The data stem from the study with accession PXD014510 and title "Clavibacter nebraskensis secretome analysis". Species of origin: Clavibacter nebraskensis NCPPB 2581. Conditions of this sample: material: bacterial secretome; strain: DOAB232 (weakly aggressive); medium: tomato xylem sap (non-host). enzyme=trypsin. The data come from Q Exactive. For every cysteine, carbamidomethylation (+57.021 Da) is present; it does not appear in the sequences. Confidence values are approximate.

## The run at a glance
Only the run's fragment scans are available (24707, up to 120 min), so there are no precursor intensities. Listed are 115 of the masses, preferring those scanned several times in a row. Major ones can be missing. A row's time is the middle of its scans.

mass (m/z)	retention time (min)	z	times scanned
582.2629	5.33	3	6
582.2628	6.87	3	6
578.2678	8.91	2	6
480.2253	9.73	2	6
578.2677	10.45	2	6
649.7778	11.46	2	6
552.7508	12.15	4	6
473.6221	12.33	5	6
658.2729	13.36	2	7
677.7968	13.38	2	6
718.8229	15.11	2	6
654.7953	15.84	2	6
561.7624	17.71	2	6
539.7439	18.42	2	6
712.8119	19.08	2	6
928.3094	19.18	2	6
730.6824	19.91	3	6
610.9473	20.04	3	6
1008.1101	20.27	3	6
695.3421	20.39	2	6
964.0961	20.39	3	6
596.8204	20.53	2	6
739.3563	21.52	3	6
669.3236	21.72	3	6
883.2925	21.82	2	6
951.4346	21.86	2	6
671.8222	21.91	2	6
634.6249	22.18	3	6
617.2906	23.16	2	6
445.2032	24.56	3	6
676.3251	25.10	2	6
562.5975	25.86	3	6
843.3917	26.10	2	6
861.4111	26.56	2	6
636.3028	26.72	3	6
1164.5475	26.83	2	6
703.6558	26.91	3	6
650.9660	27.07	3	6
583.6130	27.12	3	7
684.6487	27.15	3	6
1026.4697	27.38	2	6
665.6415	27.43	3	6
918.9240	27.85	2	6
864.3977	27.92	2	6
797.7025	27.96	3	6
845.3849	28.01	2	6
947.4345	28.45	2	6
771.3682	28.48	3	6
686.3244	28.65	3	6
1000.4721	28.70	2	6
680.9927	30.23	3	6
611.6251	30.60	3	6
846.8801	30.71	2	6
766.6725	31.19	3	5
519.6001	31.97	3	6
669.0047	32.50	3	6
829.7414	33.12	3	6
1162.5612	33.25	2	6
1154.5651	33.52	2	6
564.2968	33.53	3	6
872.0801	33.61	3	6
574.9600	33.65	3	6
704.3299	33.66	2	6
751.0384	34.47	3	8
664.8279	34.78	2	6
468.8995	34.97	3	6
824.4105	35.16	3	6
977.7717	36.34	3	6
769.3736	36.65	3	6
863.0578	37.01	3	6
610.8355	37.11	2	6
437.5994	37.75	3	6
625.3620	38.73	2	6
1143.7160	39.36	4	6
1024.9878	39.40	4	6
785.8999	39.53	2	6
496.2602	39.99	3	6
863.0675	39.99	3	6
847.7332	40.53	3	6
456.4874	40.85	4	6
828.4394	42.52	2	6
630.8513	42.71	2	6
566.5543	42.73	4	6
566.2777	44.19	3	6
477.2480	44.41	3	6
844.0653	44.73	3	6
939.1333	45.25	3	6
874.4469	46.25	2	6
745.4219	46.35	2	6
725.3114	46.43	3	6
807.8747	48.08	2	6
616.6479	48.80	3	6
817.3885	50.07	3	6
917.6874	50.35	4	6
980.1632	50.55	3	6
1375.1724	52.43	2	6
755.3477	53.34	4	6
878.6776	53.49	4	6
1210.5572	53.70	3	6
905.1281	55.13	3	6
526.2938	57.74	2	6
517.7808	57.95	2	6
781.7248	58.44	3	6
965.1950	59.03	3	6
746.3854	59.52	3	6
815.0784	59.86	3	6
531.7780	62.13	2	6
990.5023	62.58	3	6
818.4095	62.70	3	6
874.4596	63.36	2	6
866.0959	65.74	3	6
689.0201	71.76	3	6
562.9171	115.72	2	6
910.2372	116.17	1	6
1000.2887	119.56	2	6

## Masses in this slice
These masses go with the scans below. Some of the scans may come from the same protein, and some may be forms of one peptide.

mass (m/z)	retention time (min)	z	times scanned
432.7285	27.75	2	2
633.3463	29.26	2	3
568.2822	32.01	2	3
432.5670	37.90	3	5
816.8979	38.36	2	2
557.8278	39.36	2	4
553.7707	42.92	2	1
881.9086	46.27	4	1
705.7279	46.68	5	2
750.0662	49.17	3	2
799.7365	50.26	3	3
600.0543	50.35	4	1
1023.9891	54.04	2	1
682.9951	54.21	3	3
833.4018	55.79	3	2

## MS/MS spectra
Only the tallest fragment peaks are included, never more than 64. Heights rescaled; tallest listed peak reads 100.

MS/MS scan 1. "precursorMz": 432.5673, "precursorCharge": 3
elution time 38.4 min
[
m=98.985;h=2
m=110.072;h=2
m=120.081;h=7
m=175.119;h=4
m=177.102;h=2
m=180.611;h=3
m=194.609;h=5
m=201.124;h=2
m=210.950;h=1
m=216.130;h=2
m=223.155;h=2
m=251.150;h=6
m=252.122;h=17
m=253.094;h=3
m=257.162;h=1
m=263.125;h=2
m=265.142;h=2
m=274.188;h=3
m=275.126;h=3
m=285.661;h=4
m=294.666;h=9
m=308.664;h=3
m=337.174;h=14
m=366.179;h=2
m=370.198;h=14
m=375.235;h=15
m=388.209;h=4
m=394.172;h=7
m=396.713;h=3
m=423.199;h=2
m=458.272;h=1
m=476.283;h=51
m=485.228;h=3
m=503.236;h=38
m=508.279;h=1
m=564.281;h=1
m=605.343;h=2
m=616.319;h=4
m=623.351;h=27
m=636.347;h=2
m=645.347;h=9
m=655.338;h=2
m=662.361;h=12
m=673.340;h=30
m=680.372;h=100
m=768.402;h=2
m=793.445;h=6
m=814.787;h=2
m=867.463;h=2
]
Fragment assignments: y6 at 680.372; y4 at 476.283; b4 at 503.236; b6 at 673.340; y5 at 623.351; b4²⁺ at 252.122; y3 at 375.235; b3-H2O at 370.198; b6²⁺ at 337.174; y6-H2O at 662.361; a6 at 645.347; immonium F at 120.081; b2 at 251.150; b3²⁺ at 194.609; y1 at 175.119; b5 at 616.319; b3 at 388.209; b5²⁺ at 308.664; y2 at 274.188; b4-H2O at 485.228; internal HD at 253.094; immonium H at 110.072; internal LHD at 366.179; internal TV at 201.124; internal HDLG at 423.199; a2 at 223.155; y5-H2O at 605.343; y4-H2O at 458.272; y2-NH3 at 257.162
Putative peptide: HLHDLGFTTVR
Reliability: very high

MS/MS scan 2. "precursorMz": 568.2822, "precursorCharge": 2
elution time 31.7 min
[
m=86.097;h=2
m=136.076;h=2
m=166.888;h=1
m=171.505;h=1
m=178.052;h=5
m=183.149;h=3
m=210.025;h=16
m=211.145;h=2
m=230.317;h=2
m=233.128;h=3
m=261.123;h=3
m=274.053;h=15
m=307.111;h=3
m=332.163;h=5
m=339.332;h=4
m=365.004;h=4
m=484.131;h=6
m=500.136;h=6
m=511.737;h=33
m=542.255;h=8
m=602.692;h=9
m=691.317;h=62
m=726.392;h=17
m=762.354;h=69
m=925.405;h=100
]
Fragment assignments: y6 at 762.354; y5 at 691.317; y8²⁺ at 511.737; b5-NH3 at 542.255; internal PY-CO at 233.128; internal PY at 261.123; a2 at 183.149; immonium Y at 136.076; b2 at 211.145; immonium L/I at 86.097
Putative peptide: LPYANECLR
Reliability: very high

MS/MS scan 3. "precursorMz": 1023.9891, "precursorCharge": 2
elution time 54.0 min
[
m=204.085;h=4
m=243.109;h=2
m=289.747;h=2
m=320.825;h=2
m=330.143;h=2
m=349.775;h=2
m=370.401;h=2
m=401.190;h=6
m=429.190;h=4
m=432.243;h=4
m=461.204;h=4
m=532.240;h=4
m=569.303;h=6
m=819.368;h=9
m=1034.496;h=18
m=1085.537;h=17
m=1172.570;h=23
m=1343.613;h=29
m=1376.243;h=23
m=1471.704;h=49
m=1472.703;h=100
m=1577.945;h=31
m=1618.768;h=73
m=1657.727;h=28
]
Fragment assignments: y15 at 1618.768; y14 at 1471.704; y11 at 1172.570; y10 at 1085.537; y5 at 569.303; a4 at 401.190; y4 at 432.243; b4 at 429.190; b3 at 243.109
Putative peptide: GANWFGLESSGCVLHGLDK
Reliability: high

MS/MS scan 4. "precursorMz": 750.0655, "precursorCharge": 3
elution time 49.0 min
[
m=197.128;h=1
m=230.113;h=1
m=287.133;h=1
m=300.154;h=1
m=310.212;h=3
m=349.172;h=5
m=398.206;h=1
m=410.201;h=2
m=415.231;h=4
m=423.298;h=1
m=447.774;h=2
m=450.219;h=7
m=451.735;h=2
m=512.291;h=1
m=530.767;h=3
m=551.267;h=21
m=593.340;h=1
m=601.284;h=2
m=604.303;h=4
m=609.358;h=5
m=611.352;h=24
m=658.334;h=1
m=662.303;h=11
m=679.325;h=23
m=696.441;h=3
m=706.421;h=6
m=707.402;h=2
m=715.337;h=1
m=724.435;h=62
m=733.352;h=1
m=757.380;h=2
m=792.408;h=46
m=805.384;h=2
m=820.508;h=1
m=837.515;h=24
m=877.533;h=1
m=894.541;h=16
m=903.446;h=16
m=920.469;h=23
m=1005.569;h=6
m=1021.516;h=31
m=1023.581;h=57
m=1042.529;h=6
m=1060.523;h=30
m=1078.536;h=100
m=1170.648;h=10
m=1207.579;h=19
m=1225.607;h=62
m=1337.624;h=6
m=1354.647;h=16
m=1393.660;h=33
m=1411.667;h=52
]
Fragment assignments: y10 at 1078.536; y11 at 1225.607; b7 at 724.435; b10 at 1023.581; y13 at 1411.667; y7 at 792.408; y13-H2O at 1393.660; y9 at 1021.516; y10-H2O at 1060.523; b6 at 611.352; b8 at 837.515; y8 at 920.469; y6 at 679.325; y5 at 551.267; y8-NH3 at 903.446; y12 at 1354.647; b9 at 894.541; y6-NH3 at 662.303; b11 at 1170.648; y4 at 450.219; b7-H2O at 706.421; b20-H2O²⁺ at 1042.529; b10-H2O at 1005.569; y12-NH3 at 1337.624; internal PVLLGE at 609.358; y3 at 349.172; b4 at 415.231; y11-H2O²⁺ at 604.303; a7 at 696.441; internal PVL at 310.212; y10-H2O²⁺ at 530.767; b7-NH3 at 707.402; b9²⁺ at 447.774; y8-H2O²⁺ at 451.735; b6-H2O at 593.340; internal LGE at 300.154; b4-NH3 at 398.206; internal PVLL at 423.298; internal NTA at 287.133; internal PV at 197.128; internal TQ at 230.113
Putative peptide: KNTAPVLLGEFGTQLQTTSDK
Reliability: very high

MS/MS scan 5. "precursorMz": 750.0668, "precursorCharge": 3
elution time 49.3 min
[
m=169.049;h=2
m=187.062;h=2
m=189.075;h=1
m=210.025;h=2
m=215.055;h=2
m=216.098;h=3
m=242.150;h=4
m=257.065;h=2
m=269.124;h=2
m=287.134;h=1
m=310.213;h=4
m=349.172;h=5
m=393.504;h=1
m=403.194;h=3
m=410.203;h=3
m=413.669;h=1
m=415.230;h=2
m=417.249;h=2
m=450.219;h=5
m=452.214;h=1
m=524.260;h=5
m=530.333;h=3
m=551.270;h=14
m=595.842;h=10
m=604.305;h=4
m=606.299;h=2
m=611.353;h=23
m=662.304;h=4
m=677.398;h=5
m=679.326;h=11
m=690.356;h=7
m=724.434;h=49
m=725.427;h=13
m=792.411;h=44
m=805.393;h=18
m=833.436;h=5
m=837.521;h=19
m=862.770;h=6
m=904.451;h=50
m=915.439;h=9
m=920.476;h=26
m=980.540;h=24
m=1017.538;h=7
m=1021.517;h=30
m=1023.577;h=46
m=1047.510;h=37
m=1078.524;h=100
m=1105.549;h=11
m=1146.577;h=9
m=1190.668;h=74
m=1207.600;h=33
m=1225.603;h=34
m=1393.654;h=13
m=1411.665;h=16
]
Same precursor as scan 4 and at about the same time. The peaks in common include that scan's y5, y6, y7, y8, y9, y10, y11 and y13.
Fragment assignments: y10 at 1078.524; b7 at 724.434; b10 at 1023.577; y7 at 792.411; y11 at 1225.603; y11-H2O at 1207.600; y9 at 1021.517; y8 at 920.476; b6 at 611.353; b8 at 837.521; y13 at 1411.665; y5 at 551.270; y13-H2O at 1393.654; y6 at 679.326; y4 at 450.219; y3 at 349.172; y11-H2O²⁺ at 604.305; internal QL at 242.150; internal PVL at 310.213; y6-NH3 at 662.304; internal NT at 216.098; b4 at 415.230; internal NTA-H2O at 269.124; internal NTA at 287.134
Putative peptide: KNTAPVLLGEFGTQLQTTSDK
Reliability: very high

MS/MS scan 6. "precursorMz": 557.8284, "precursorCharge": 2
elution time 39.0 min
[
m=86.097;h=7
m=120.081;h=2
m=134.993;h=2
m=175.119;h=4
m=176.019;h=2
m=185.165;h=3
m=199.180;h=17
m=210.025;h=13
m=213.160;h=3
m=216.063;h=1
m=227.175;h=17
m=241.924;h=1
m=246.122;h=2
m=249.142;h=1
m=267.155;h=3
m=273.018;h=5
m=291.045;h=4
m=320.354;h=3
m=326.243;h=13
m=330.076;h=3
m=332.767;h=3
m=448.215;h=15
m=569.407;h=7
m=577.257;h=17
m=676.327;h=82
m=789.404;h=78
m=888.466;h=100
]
Fragment assignments: y6 at 676.327; y7 at 789.404; y5 at 577.257; b2 at 227.175; a2 at 199.180; y4 at 448.215; b3 at 326.243; immonium L/I at 86.097; y1 at 175.119; internal LV-CO at 185.165; internal LV at 213.160
Putative peptide: LLVIVEGTDR
Reliability: very high

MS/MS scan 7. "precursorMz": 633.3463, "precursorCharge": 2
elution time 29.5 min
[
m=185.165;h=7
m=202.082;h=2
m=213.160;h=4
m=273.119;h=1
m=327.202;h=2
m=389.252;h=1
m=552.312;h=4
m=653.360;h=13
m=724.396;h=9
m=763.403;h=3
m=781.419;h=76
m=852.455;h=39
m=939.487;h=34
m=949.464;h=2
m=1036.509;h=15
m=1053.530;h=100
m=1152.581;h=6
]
Fragment assignments: y10 at 1053.530; y7 at 781.419; y8 at 852.455; y9 at 939.487; y10-NH3 at 1036.509; y5 at 653.360; y6 at 724.396; a2 at 185.165; y4 at 552.312; b2 at 213.160; y7-H2O at 763.403; b3 at 327.202; internal NS at 202.082; y3 at 389.252; internal NSA at 273.119
Putative peptide: IVNSAGATYTIR
Reliability: very high

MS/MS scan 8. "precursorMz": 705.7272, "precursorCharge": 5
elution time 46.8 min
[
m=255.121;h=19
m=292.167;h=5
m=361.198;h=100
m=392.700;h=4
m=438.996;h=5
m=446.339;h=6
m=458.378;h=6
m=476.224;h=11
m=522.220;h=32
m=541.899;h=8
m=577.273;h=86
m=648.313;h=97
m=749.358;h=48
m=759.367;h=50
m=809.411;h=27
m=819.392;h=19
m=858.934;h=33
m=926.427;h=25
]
Fragment assignments: y2 at 361.198; y5 at 648.313; y4 at 577.273; y6 at 749.358; b4 at 522.220; b7 at 819.392; y3 at 476.224; b2 at 292.167
Putative peptide: YKDDPTVIGVDLHNEPHGSATWGDGNTATDWR
Reliability: high

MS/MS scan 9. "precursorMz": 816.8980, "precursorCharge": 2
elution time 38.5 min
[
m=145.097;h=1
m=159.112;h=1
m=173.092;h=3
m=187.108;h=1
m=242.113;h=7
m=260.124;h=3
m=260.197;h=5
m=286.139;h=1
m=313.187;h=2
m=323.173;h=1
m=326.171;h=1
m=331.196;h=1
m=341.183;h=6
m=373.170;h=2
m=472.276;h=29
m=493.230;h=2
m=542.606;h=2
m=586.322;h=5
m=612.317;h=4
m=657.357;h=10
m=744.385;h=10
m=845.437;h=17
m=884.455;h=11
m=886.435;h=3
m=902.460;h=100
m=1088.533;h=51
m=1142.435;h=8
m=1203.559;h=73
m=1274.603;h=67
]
Fragment assignments: y9 at 902.460; y11 at 1203.559; y12 at 1274.603; y10 at 1088.533; y4 at 472.276; y8 at 845.437; y9-H2O at 884.455; y7 at 744.385; y6 at 657.357; b3-H2O at 242.113; b4-H2O at 341.183; y5 at 586.322; y2 at 260.197; b2 at 173.092; b3 at 260.124; internal SVAD at 373.170; internal PDL at 326.171; internal VAD at 286.139; internal SV at 187.108; a2 at 145.097; internal SV-CO at 159.112
Putative peptide: TASVADWGTSANPDLK
Reliability: very high

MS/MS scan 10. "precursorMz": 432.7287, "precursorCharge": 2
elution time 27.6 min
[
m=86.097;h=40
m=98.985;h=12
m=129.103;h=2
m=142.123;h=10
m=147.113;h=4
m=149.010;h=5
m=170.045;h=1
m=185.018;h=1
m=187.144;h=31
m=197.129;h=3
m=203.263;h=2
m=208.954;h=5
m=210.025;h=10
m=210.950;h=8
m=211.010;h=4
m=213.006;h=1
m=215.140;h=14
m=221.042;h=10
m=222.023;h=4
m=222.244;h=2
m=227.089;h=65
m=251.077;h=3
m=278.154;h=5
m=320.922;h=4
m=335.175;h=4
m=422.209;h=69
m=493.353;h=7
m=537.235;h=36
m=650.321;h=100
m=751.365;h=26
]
Fragment assignments: y6 at 650.321; y4 at 422.209; immonium L/I at 86.097; y5 at 537.235; a2 at 187.144; y7 at 751.365; b2 at 215.140; y2 at 278.154; y1 at 147.113; y3 at 335.175; b2-H2O at 197.129; y1-H2O at 129.103
Putative peptide: ITLDSGMK
Reliability: very high

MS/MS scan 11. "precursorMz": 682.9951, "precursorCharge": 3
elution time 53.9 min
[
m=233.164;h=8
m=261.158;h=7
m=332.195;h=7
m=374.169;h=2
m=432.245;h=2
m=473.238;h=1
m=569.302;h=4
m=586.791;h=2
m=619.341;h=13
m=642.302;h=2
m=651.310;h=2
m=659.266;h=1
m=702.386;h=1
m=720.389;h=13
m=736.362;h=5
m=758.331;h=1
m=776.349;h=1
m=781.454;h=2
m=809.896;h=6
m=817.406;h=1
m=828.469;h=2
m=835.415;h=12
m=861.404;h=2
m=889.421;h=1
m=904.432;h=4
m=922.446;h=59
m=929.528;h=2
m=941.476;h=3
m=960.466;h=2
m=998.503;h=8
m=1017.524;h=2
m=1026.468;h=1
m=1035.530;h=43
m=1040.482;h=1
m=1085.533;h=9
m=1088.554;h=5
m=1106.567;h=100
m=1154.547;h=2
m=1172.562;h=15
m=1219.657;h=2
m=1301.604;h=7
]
The same neutral mass as scan 3, at another charge and at about the same time. Shared peaks include that scan's y4, y5, y10 and y11.
Fragment assignments: y11 at 1172.562; y10 at 1085.533; y9 at 998.503; y12 at 1301.604; y15²⁺ at 809.896; y14²⁺ at 736.362; y5 at 569.302; y8 at 941.476; y7 at 781.454; y12-H2O²⁺ at 642.302; y11-H2O at 1154.547; y4 at 432.245; y11²⁺ at 586.791; y12²⁺ at 651.310
Putative peptide: GANWFGLESSGCVLHGLDK
Reliability: very high
Another precursor seems to contribute: FLALSDTPFEVK (2+, m/z 683.87): b2 at 261.158; b3 at 332.195; y5 at 619.341; y6 at 720.389; y7 at 835.415; y8 at 922.446; y9 at 1035.530; y10 at 1106.567; y11 at 1219.657

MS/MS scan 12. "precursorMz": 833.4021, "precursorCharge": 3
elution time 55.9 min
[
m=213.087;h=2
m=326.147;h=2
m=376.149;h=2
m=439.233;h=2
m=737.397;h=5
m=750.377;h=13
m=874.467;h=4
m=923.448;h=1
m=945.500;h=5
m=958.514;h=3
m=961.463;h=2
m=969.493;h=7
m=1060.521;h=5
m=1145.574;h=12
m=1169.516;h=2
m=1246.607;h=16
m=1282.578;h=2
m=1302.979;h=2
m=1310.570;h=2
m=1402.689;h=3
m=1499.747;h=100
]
Fragment assignments: y13 at 1499.747; y10 at 1246.607; y13²⁺ at 750.377; y17²⁺ at 969.493; y8 at 945.500; y6 at 737.397; y9 at 1060.521; y7 at 874.467; y12 at 1402.689; internal PNNL at 439.233; internal PNN at 326.147; internal PDY at 376.149; internal PD at 213.087
Putative peptide: NAPDYPNNLPGVWDAHWGYLAK
Reliability: high

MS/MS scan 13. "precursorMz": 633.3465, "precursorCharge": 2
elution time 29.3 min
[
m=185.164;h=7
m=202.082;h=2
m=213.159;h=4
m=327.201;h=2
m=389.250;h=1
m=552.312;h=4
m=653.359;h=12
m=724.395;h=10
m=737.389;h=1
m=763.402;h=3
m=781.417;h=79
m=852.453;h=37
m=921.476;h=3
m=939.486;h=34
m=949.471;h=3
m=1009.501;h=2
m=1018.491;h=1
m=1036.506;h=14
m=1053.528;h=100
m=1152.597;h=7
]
Same precursor as scan 7 and at about the same time. The peaks in common include that scan's y3, y4, y5, y6, y7, y8, y9 and y10.
Fragment assignments: y10 at 1053.528; y7 at 781.417; y8 at 852.453; y9 at 939.486; y10-NH3 at 1036.506; y5 at 653.359; y6 at 724.395; y11 at 1152.597; a2 at 185.164; b2 at 213.159; y4 at 552.312; y7-H2O at 763.402; y9-H2O at 921.476; b3 at 327.201; internal NS at 202.082; y3 at 389.250
Putative peptide: IVNSAGATYTIR
Reliability: very high

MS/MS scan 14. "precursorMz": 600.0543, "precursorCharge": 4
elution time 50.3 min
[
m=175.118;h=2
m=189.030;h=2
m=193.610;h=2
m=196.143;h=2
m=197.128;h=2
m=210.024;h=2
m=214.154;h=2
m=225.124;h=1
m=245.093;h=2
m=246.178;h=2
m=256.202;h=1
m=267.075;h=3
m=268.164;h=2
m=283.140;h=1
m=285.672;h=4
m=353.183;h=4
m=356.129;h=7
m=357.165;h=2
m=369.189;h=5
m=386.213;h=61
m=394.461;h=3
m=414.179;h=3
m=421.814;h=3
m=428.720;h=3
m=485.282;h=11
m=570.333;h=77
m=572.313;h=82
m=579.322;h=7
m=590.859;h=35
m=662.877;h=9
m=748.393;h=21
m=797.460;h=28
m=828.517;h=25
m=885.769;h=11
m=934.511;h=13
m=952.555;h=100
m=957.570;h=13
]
Fragment assignments: y9 at 952.555; y5 at 572.313; y3 at 386.213; y15²⁺ at 748.393; y4 at 485.282; y3-NH3 at 369.189; b4-H2O at 414.179; internal PV at 197.128; y1 at 175.118; internal PVA at 268.164; y3²⁺ at 193.610
Putative peptide: SGTWWGGGLGDAGDKPVALSVPNR
Reliability: high

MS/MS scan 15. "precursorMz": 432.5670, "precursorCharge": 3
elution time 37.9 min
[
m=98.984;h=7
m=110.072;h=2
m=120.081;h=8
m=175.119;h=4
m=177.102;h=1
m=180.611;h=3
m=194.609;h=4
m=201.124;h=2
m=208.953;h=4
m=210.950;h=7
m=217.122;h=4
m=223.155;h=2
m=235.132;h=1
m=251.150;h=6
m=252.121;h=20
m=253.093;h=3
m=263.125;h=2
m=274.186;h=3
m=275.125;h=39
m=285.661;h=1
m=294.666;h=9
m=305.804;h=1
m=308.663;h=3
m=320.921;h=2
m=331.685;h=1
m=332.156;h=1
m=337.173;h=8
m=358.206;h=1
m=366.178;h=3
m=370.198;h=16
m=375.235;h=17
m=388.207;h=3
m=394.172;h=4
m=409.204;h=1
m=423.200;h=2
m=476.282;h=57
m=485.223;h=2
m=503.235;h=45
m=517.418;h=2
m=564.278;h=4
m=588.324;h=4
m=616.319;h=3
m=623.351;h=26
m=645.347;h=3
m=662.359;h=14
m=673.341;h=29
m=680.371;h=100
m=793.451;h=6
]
The same precursor as scan 1. Shared peaks include scan 1's b6, b6²⁺, y1, y2, y3, y4, y5 and y6.
Fragment assignments: y6 at 680.371; y4 at 476.282; b4 at 503.235; b6 at 673.341; y5 at 623.351; b4²⁺ at 252.121; y3 at 375.235; b3-H2O at 370.198; y6-H2O at 662.359; b6²⁺ at 337.173; immonium F at 120.081; b2 at 251.150; y7 at 793.451; b3²⁺ at 194.609; y1 at 175.119; a5 at 588.324; a6 at 645.347; y2 at 274.186; b5 at 616.319; b5²⁺ at 308.663; internal HD at 253.093; internal LHD at 366.178; b3 at 388.207; immonium H at 110.072; internal TV at 201.124; b4-H2O at 485.223; a2 at 223.155; internal HDLG at 423.200; y3-NH3 at 358.206; y6-H2O²⁺ at 331.685
Putative peptide: HLHDLGFTTVR
Reliability: very high

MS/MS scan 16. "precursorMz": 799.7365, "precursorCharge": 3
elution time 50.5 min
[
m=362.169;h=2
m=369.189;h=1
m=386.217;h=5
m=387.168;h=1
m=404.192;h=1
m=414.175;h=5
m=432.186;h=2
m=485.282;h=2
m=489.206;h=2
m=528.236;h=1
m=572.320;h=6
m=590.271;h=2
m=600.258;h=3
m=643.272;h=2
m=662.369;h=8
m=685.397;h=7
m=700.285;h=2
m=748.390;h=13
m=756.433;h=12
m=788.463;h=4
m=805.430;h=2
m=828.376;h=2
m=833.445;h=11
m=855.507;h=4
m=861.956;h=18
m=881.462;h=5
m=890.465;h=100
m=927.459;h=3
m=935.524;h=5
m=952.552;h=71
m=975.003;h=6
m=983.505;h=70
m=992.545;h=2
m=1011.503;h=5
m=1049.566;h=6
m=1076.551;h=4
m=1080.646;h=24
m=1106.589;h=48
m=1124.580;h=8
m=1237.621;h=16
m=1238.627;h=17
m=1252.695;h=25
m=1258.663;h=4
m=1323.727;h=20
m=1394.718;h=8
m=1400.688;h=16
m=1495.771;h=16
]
The same neutral mass as scan 14, at another charge and at about the same time. The peaks in common include that scan's y3, y4, y9 and y15²⁺.
Fragment assignments: y19²⁺ at 890.465; y9 at 952.552; y20²⁺ at 983.505; y12 at 1252.695; y10 at 1080.646; y13 at 1323.727; y18²⁺ at 861.956; y15 at 1495.771; y15²⁺ at 748.390; y7 at 756.433; y17²⁺ at 833.445; y13²⁺ at 662.369; y6 at 685.397; y3 at 386.217; b4-H2O at 414.175; y19-H2O²⁺ at 881.462; y9-NH3 at 935.524; y21²⁺ at 1076.551; y8 at 855.507; b5-H2O at 600.258; b4 at 432.186; y4 at 485.282; a4 at 404.192; y3-NH3 at 369.189
Putative peptide: SGTWWGGGLGDAGDKPVALSVPNR
Reliability: very high
Another precursor seems to contribute: TPYMGGGFGATALLSR (2+, m/z 799.90): b3 at 362.169; y8 at 788.463; y10 at 992.545; y11 at 1049.566; y12 at 1106.589; y14 at 1400.688

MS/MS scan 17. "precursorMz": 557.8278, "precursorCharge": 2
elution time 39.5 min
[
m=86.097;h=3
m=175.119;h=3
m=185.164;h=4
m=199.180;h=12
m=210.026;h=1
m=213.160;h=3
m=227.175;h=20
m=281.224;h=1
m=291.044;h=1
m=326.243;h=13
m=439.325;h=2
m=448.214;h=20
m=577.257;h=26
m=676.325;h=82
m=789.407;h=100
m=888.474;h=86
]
The same precursor as scan 6. Shared peaks include that scan's b2, b3, y1, y4, y5, y6 and y7.
Fragment assignments: y7 at 789.407; y8 at 888.474; y6 at 676.325; y5 at 577.257; b2 at 227.175; y4 at 448.214; b3 at 326.243; a2 at 199.180; internal LV-CO at 185.164; internal LV at 213.160; immonium L/I at 86.097; y1 at 175.119; b4 at 439.325
Putative peptide: LLVIVEGTDR
Reliability: very high

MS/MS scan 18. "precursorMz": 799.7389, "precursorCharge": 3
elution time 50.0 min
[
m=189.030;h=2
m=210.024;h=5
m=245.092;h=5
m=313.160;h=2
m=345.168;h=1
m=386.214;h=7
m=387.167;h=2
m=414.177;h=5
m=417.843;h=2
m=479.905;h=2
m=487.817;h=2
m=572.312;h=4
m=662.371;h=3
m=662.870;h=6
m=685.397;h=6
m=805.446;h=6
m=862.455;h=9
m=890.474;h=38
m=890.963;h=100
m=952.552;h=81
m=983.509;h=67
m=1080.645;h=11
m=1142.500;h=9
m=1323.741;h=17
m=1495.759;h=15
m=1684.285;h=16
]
Same neutral mass as scan 14, at another charge and at about the same time. The peaks in common include that scan's y3, y5 and y9.
Fragment assignments: y9 at 952.552; y20²⁺ at 983.509; y19²⁺ at 890.474; y13 at 1323.741; y15 at 1495.759; y10 at 1080.645; y3 at 386.214; y6 at 685.397; b4-H2O at 414.177; y5 at 572.312; y13²⁺ at 662.371
Putative peptide: SGTWWGGGLGDAGDKPVALSVPNR
Reliability: high

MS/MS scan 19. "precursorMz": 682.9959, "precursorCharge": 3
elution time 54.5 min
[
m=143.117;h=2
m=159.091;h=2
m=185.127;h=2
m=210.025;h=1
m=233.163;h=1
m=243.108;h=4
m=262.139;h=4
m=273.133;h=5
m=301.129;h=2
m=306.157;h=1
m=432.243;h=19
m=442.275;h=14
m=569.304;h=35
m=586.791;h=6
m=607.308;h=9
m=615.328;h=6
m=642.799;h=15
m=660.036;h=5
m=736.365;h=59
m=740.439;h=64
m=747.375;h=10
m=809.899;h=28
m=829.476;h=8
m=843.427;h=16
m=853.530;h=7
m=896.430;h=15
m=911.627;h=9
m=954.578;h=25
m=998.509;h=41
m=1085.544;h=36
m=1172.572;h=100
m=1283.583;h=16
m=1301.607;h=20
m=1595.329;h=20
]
Same neutral mass as scan 3, in a different charge state and at about the same time. The peaks in common include scan 3's b3, y4, y5, y10 and y11.
Fragment assignments: y11 at 1172.572; y14²⁺ at 736.365; y9 at 998.509; y10 at 1085.544; y5 at 569.304; y15²⁺ at 809.899; y12 at 1301.607; y4 at 432.243; y12-NH3²⁺ at 642.799; y11²⁺ at 586.791; internal NW-CO at 273.133; b3 at 243.108; y2 at 262.139; immonium W at 159.091; internal NW at 301.129
Putative peptide: GANWFGLESSGCVLHGLDK
Reliability: very high

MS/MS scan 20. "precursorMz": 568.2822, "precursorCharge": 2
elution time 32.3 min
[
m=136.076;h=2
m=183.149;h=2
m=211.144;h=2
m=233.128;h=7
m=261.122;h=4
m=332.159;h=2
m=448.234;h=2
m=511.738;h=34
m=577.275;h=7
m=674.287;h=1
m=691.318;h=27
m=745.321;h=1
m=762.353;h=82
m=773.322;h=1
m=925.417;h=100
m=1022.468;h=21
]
Same precursor as scan 2. The peaks in common include scan 2's b2, y5, y6 and y8²⁺.
Fragment assignments: y7 at 925.417; y6 at 762.353; y8²⁺ at 511.738; y5 at 691.318; y8 at 1022.468; y4 at 577.275; internal PY-CO at 233.128; internal PY at 261.122; a2 at 183.149; y3 at 448.234; b2 at 211.144; internal PYA at 332.159; immonium Y at 136.076; y5-NH3 at 674.287; y6-NH3 at 745.321
Putative peptide: LPYANECLR
Reliability: very high

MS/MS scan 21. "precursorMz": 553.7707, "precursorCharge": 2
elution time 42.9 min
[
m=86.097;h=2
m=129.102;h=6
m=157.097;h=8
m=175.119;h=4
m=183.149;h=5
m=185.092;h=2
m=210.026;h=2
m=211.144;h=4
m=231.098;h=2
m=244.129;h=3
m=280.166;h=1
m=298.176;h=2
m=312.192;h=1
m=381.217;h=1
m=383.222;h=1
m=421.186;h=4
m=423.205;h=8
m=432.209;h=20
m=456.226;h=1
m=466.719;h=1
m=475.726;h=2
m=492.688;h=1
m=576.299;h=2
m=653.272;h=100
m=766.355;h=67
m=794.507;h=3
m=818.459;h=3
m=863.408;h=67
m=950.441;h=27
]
Fragment assignments: y5 at 653.272; y7 at 863.408; y6 at 766.355; y8 at 950.441; y7²⁺ at 432.209; y7-H2O²⁺ at 423.205; b2 at 157.097; a2 at 129.102; internal PL-CO at 183.149; y3 at 421.186; y1 at 175.119; internal PL at 211.144; b3 at 244.129; internal SP at 185.092; y8²⁺ at 475.726; internal SPL at 298.176; immonium L/I at 86.097; y8-H2O²⁺ at 466.719; internal PLT at 312.192; internal SPL-H2O at 280.166
Putative peptide: GVSPLTMMDR
Reliability: very high

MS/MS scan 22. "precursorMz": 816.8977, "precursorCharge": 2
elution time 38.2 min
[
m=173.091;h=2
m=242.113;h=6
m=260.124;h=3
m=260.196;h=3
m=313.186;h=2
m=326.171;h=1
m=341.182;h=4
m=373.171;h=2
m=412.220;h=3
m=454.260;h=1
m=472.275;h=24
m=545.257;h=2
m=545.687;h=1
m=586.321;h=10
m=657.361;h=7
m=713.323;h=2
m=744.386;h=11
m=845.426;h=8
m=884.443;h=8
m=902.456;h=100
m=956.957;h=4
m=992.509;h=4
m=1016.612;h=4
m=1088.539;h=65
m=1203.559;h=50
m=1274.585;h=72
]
The same precursor as scan 9 and at about the same time. Recurring here: scan 9's y5, y6, y7, y8, y9, y10, y11 and y12.
Fragment assignments: y9 at 902.456; y12 at 1274.585; y10 at 1088.539; y11 at 1203.559; y4 at 472.275; y7 at 744.386; y5 at 586.321; y8 at 845.426; y9-H2O at 884.443; y6 at 657.361; b3-H2O at 242.113; b4-H2O at 341.182; y2 at 260.196; b3 at 260.124; b5-H2O at 412.220; b7-H2O at 713.323; b2 at 173.091; b6 at 545.257; internal SVAD at 373.171; y4-H2O at 454.260; internal PDL at 326.171
Putative peptide: TASVADWGTSANPDLK
Reliability: very high

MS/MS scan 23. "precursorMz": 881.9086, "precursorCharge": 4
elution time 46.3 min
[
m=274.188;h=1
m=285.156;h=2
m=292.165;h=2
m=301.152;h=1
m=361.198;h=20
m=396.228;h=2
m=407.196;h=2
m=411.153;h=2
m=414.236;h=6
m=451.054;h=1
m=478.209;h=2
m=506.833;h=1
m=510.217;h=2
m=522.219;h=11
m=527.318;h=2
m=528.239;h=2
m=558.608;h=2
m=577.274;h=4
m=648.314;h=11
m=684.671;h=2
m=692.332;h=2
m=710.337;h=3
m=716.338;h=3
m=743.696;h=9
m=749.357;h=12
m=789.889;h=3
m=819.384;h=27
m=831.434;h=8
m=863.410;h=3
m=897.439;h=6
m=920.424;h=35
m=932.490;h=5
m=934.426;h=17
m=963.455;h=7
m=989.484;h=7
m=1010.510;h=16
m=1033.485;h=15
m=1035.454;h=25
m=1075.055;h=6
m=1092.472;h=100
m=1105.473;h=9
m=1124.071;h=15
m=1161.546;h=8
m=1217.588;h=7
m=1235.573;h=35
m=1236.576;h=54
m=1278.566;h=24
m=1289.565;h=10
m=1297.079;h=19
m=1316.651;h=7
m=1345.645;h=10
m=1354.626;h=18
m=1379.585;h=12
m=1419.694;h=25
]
Same neutral mass as scan 8, at another charge. Recurring here: that scan's b2, b4, b7, y2, y4, y5 and y6.
Fragment assignments: y10 at 1092.472; b23-H2O²⁺ at 1236.576; y8 at 920.424; b7 at 819.384; y9 at 1035.454; y11 at 1278.566; y2 at 361.198; y24²⁺ at 1297.079; y6 at 749.357; y12 at 1379.585; b4 at 522.219; y5 at 648.314; b12 at 1316.651; b9 at 989.484; b16²⁺ at 897.439; b8 at 932.490; y4 at 577.274; y7 at 863.410; b3 at 407.196; b19³⁺ at 692.332; b2 at 292.165
Putative peptide: YKDDPTVIGVDLHNEPHGSATWGDGNTATDWR
Reliability: very high

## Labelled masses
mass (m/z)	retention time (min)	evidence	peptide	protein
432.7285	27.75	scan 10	ITLDSGMK	cel
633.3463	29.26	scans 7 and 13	IVNSAGATYTIR	cel
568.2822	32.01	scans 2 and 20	LPYANECLR	cel
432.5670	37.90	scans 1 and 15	HLHDLGFTTVR	cel
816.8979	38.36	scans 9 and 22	TASVADWGTSANPDLK	cel
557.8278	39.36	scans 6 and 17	LLVIVEGTDR	cel
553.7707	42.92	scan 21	GVSPLTMMDR	cel
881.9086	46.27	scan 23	YKDDPTVIGVDLHNEPHGSATWGDGNTATDWR	cel
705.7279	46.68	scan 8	YKDDPTVIGVDLHNEPHGSATWGDGNTATDWR	cel
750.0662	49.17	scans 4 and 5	KNTAPVLLGEFGTQLQTTSDK	cel
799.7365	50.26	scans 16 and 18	SGTWWGGGLGDAGDKPVALSVPNR	cel
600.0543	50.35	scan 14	SGTWWGGGLGDAGDKPVALSVPNR	cel
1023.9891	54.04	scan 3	GANWFGLESSGCVLHGLDK	cel
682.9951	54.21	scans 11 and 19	GANWFGLESSGCVLHGLDK	cel
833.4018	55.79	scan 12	NAPDYPNNLPGVWDAHWGYLAK	cel

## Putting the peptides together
- Scans 1, 2, 3, 4, 5, 6, 7, 8, 9, 10, 11, 12, 13, 14, 15, 16, 17, 18, 19, 20, 21, 22 and 23: 12 peptides of Endoglucanase (cel, A0AAI9EL30). These scans cover residues 54-138, 187-218, 235-244, 248-271 and 290-332 of its 544 residues.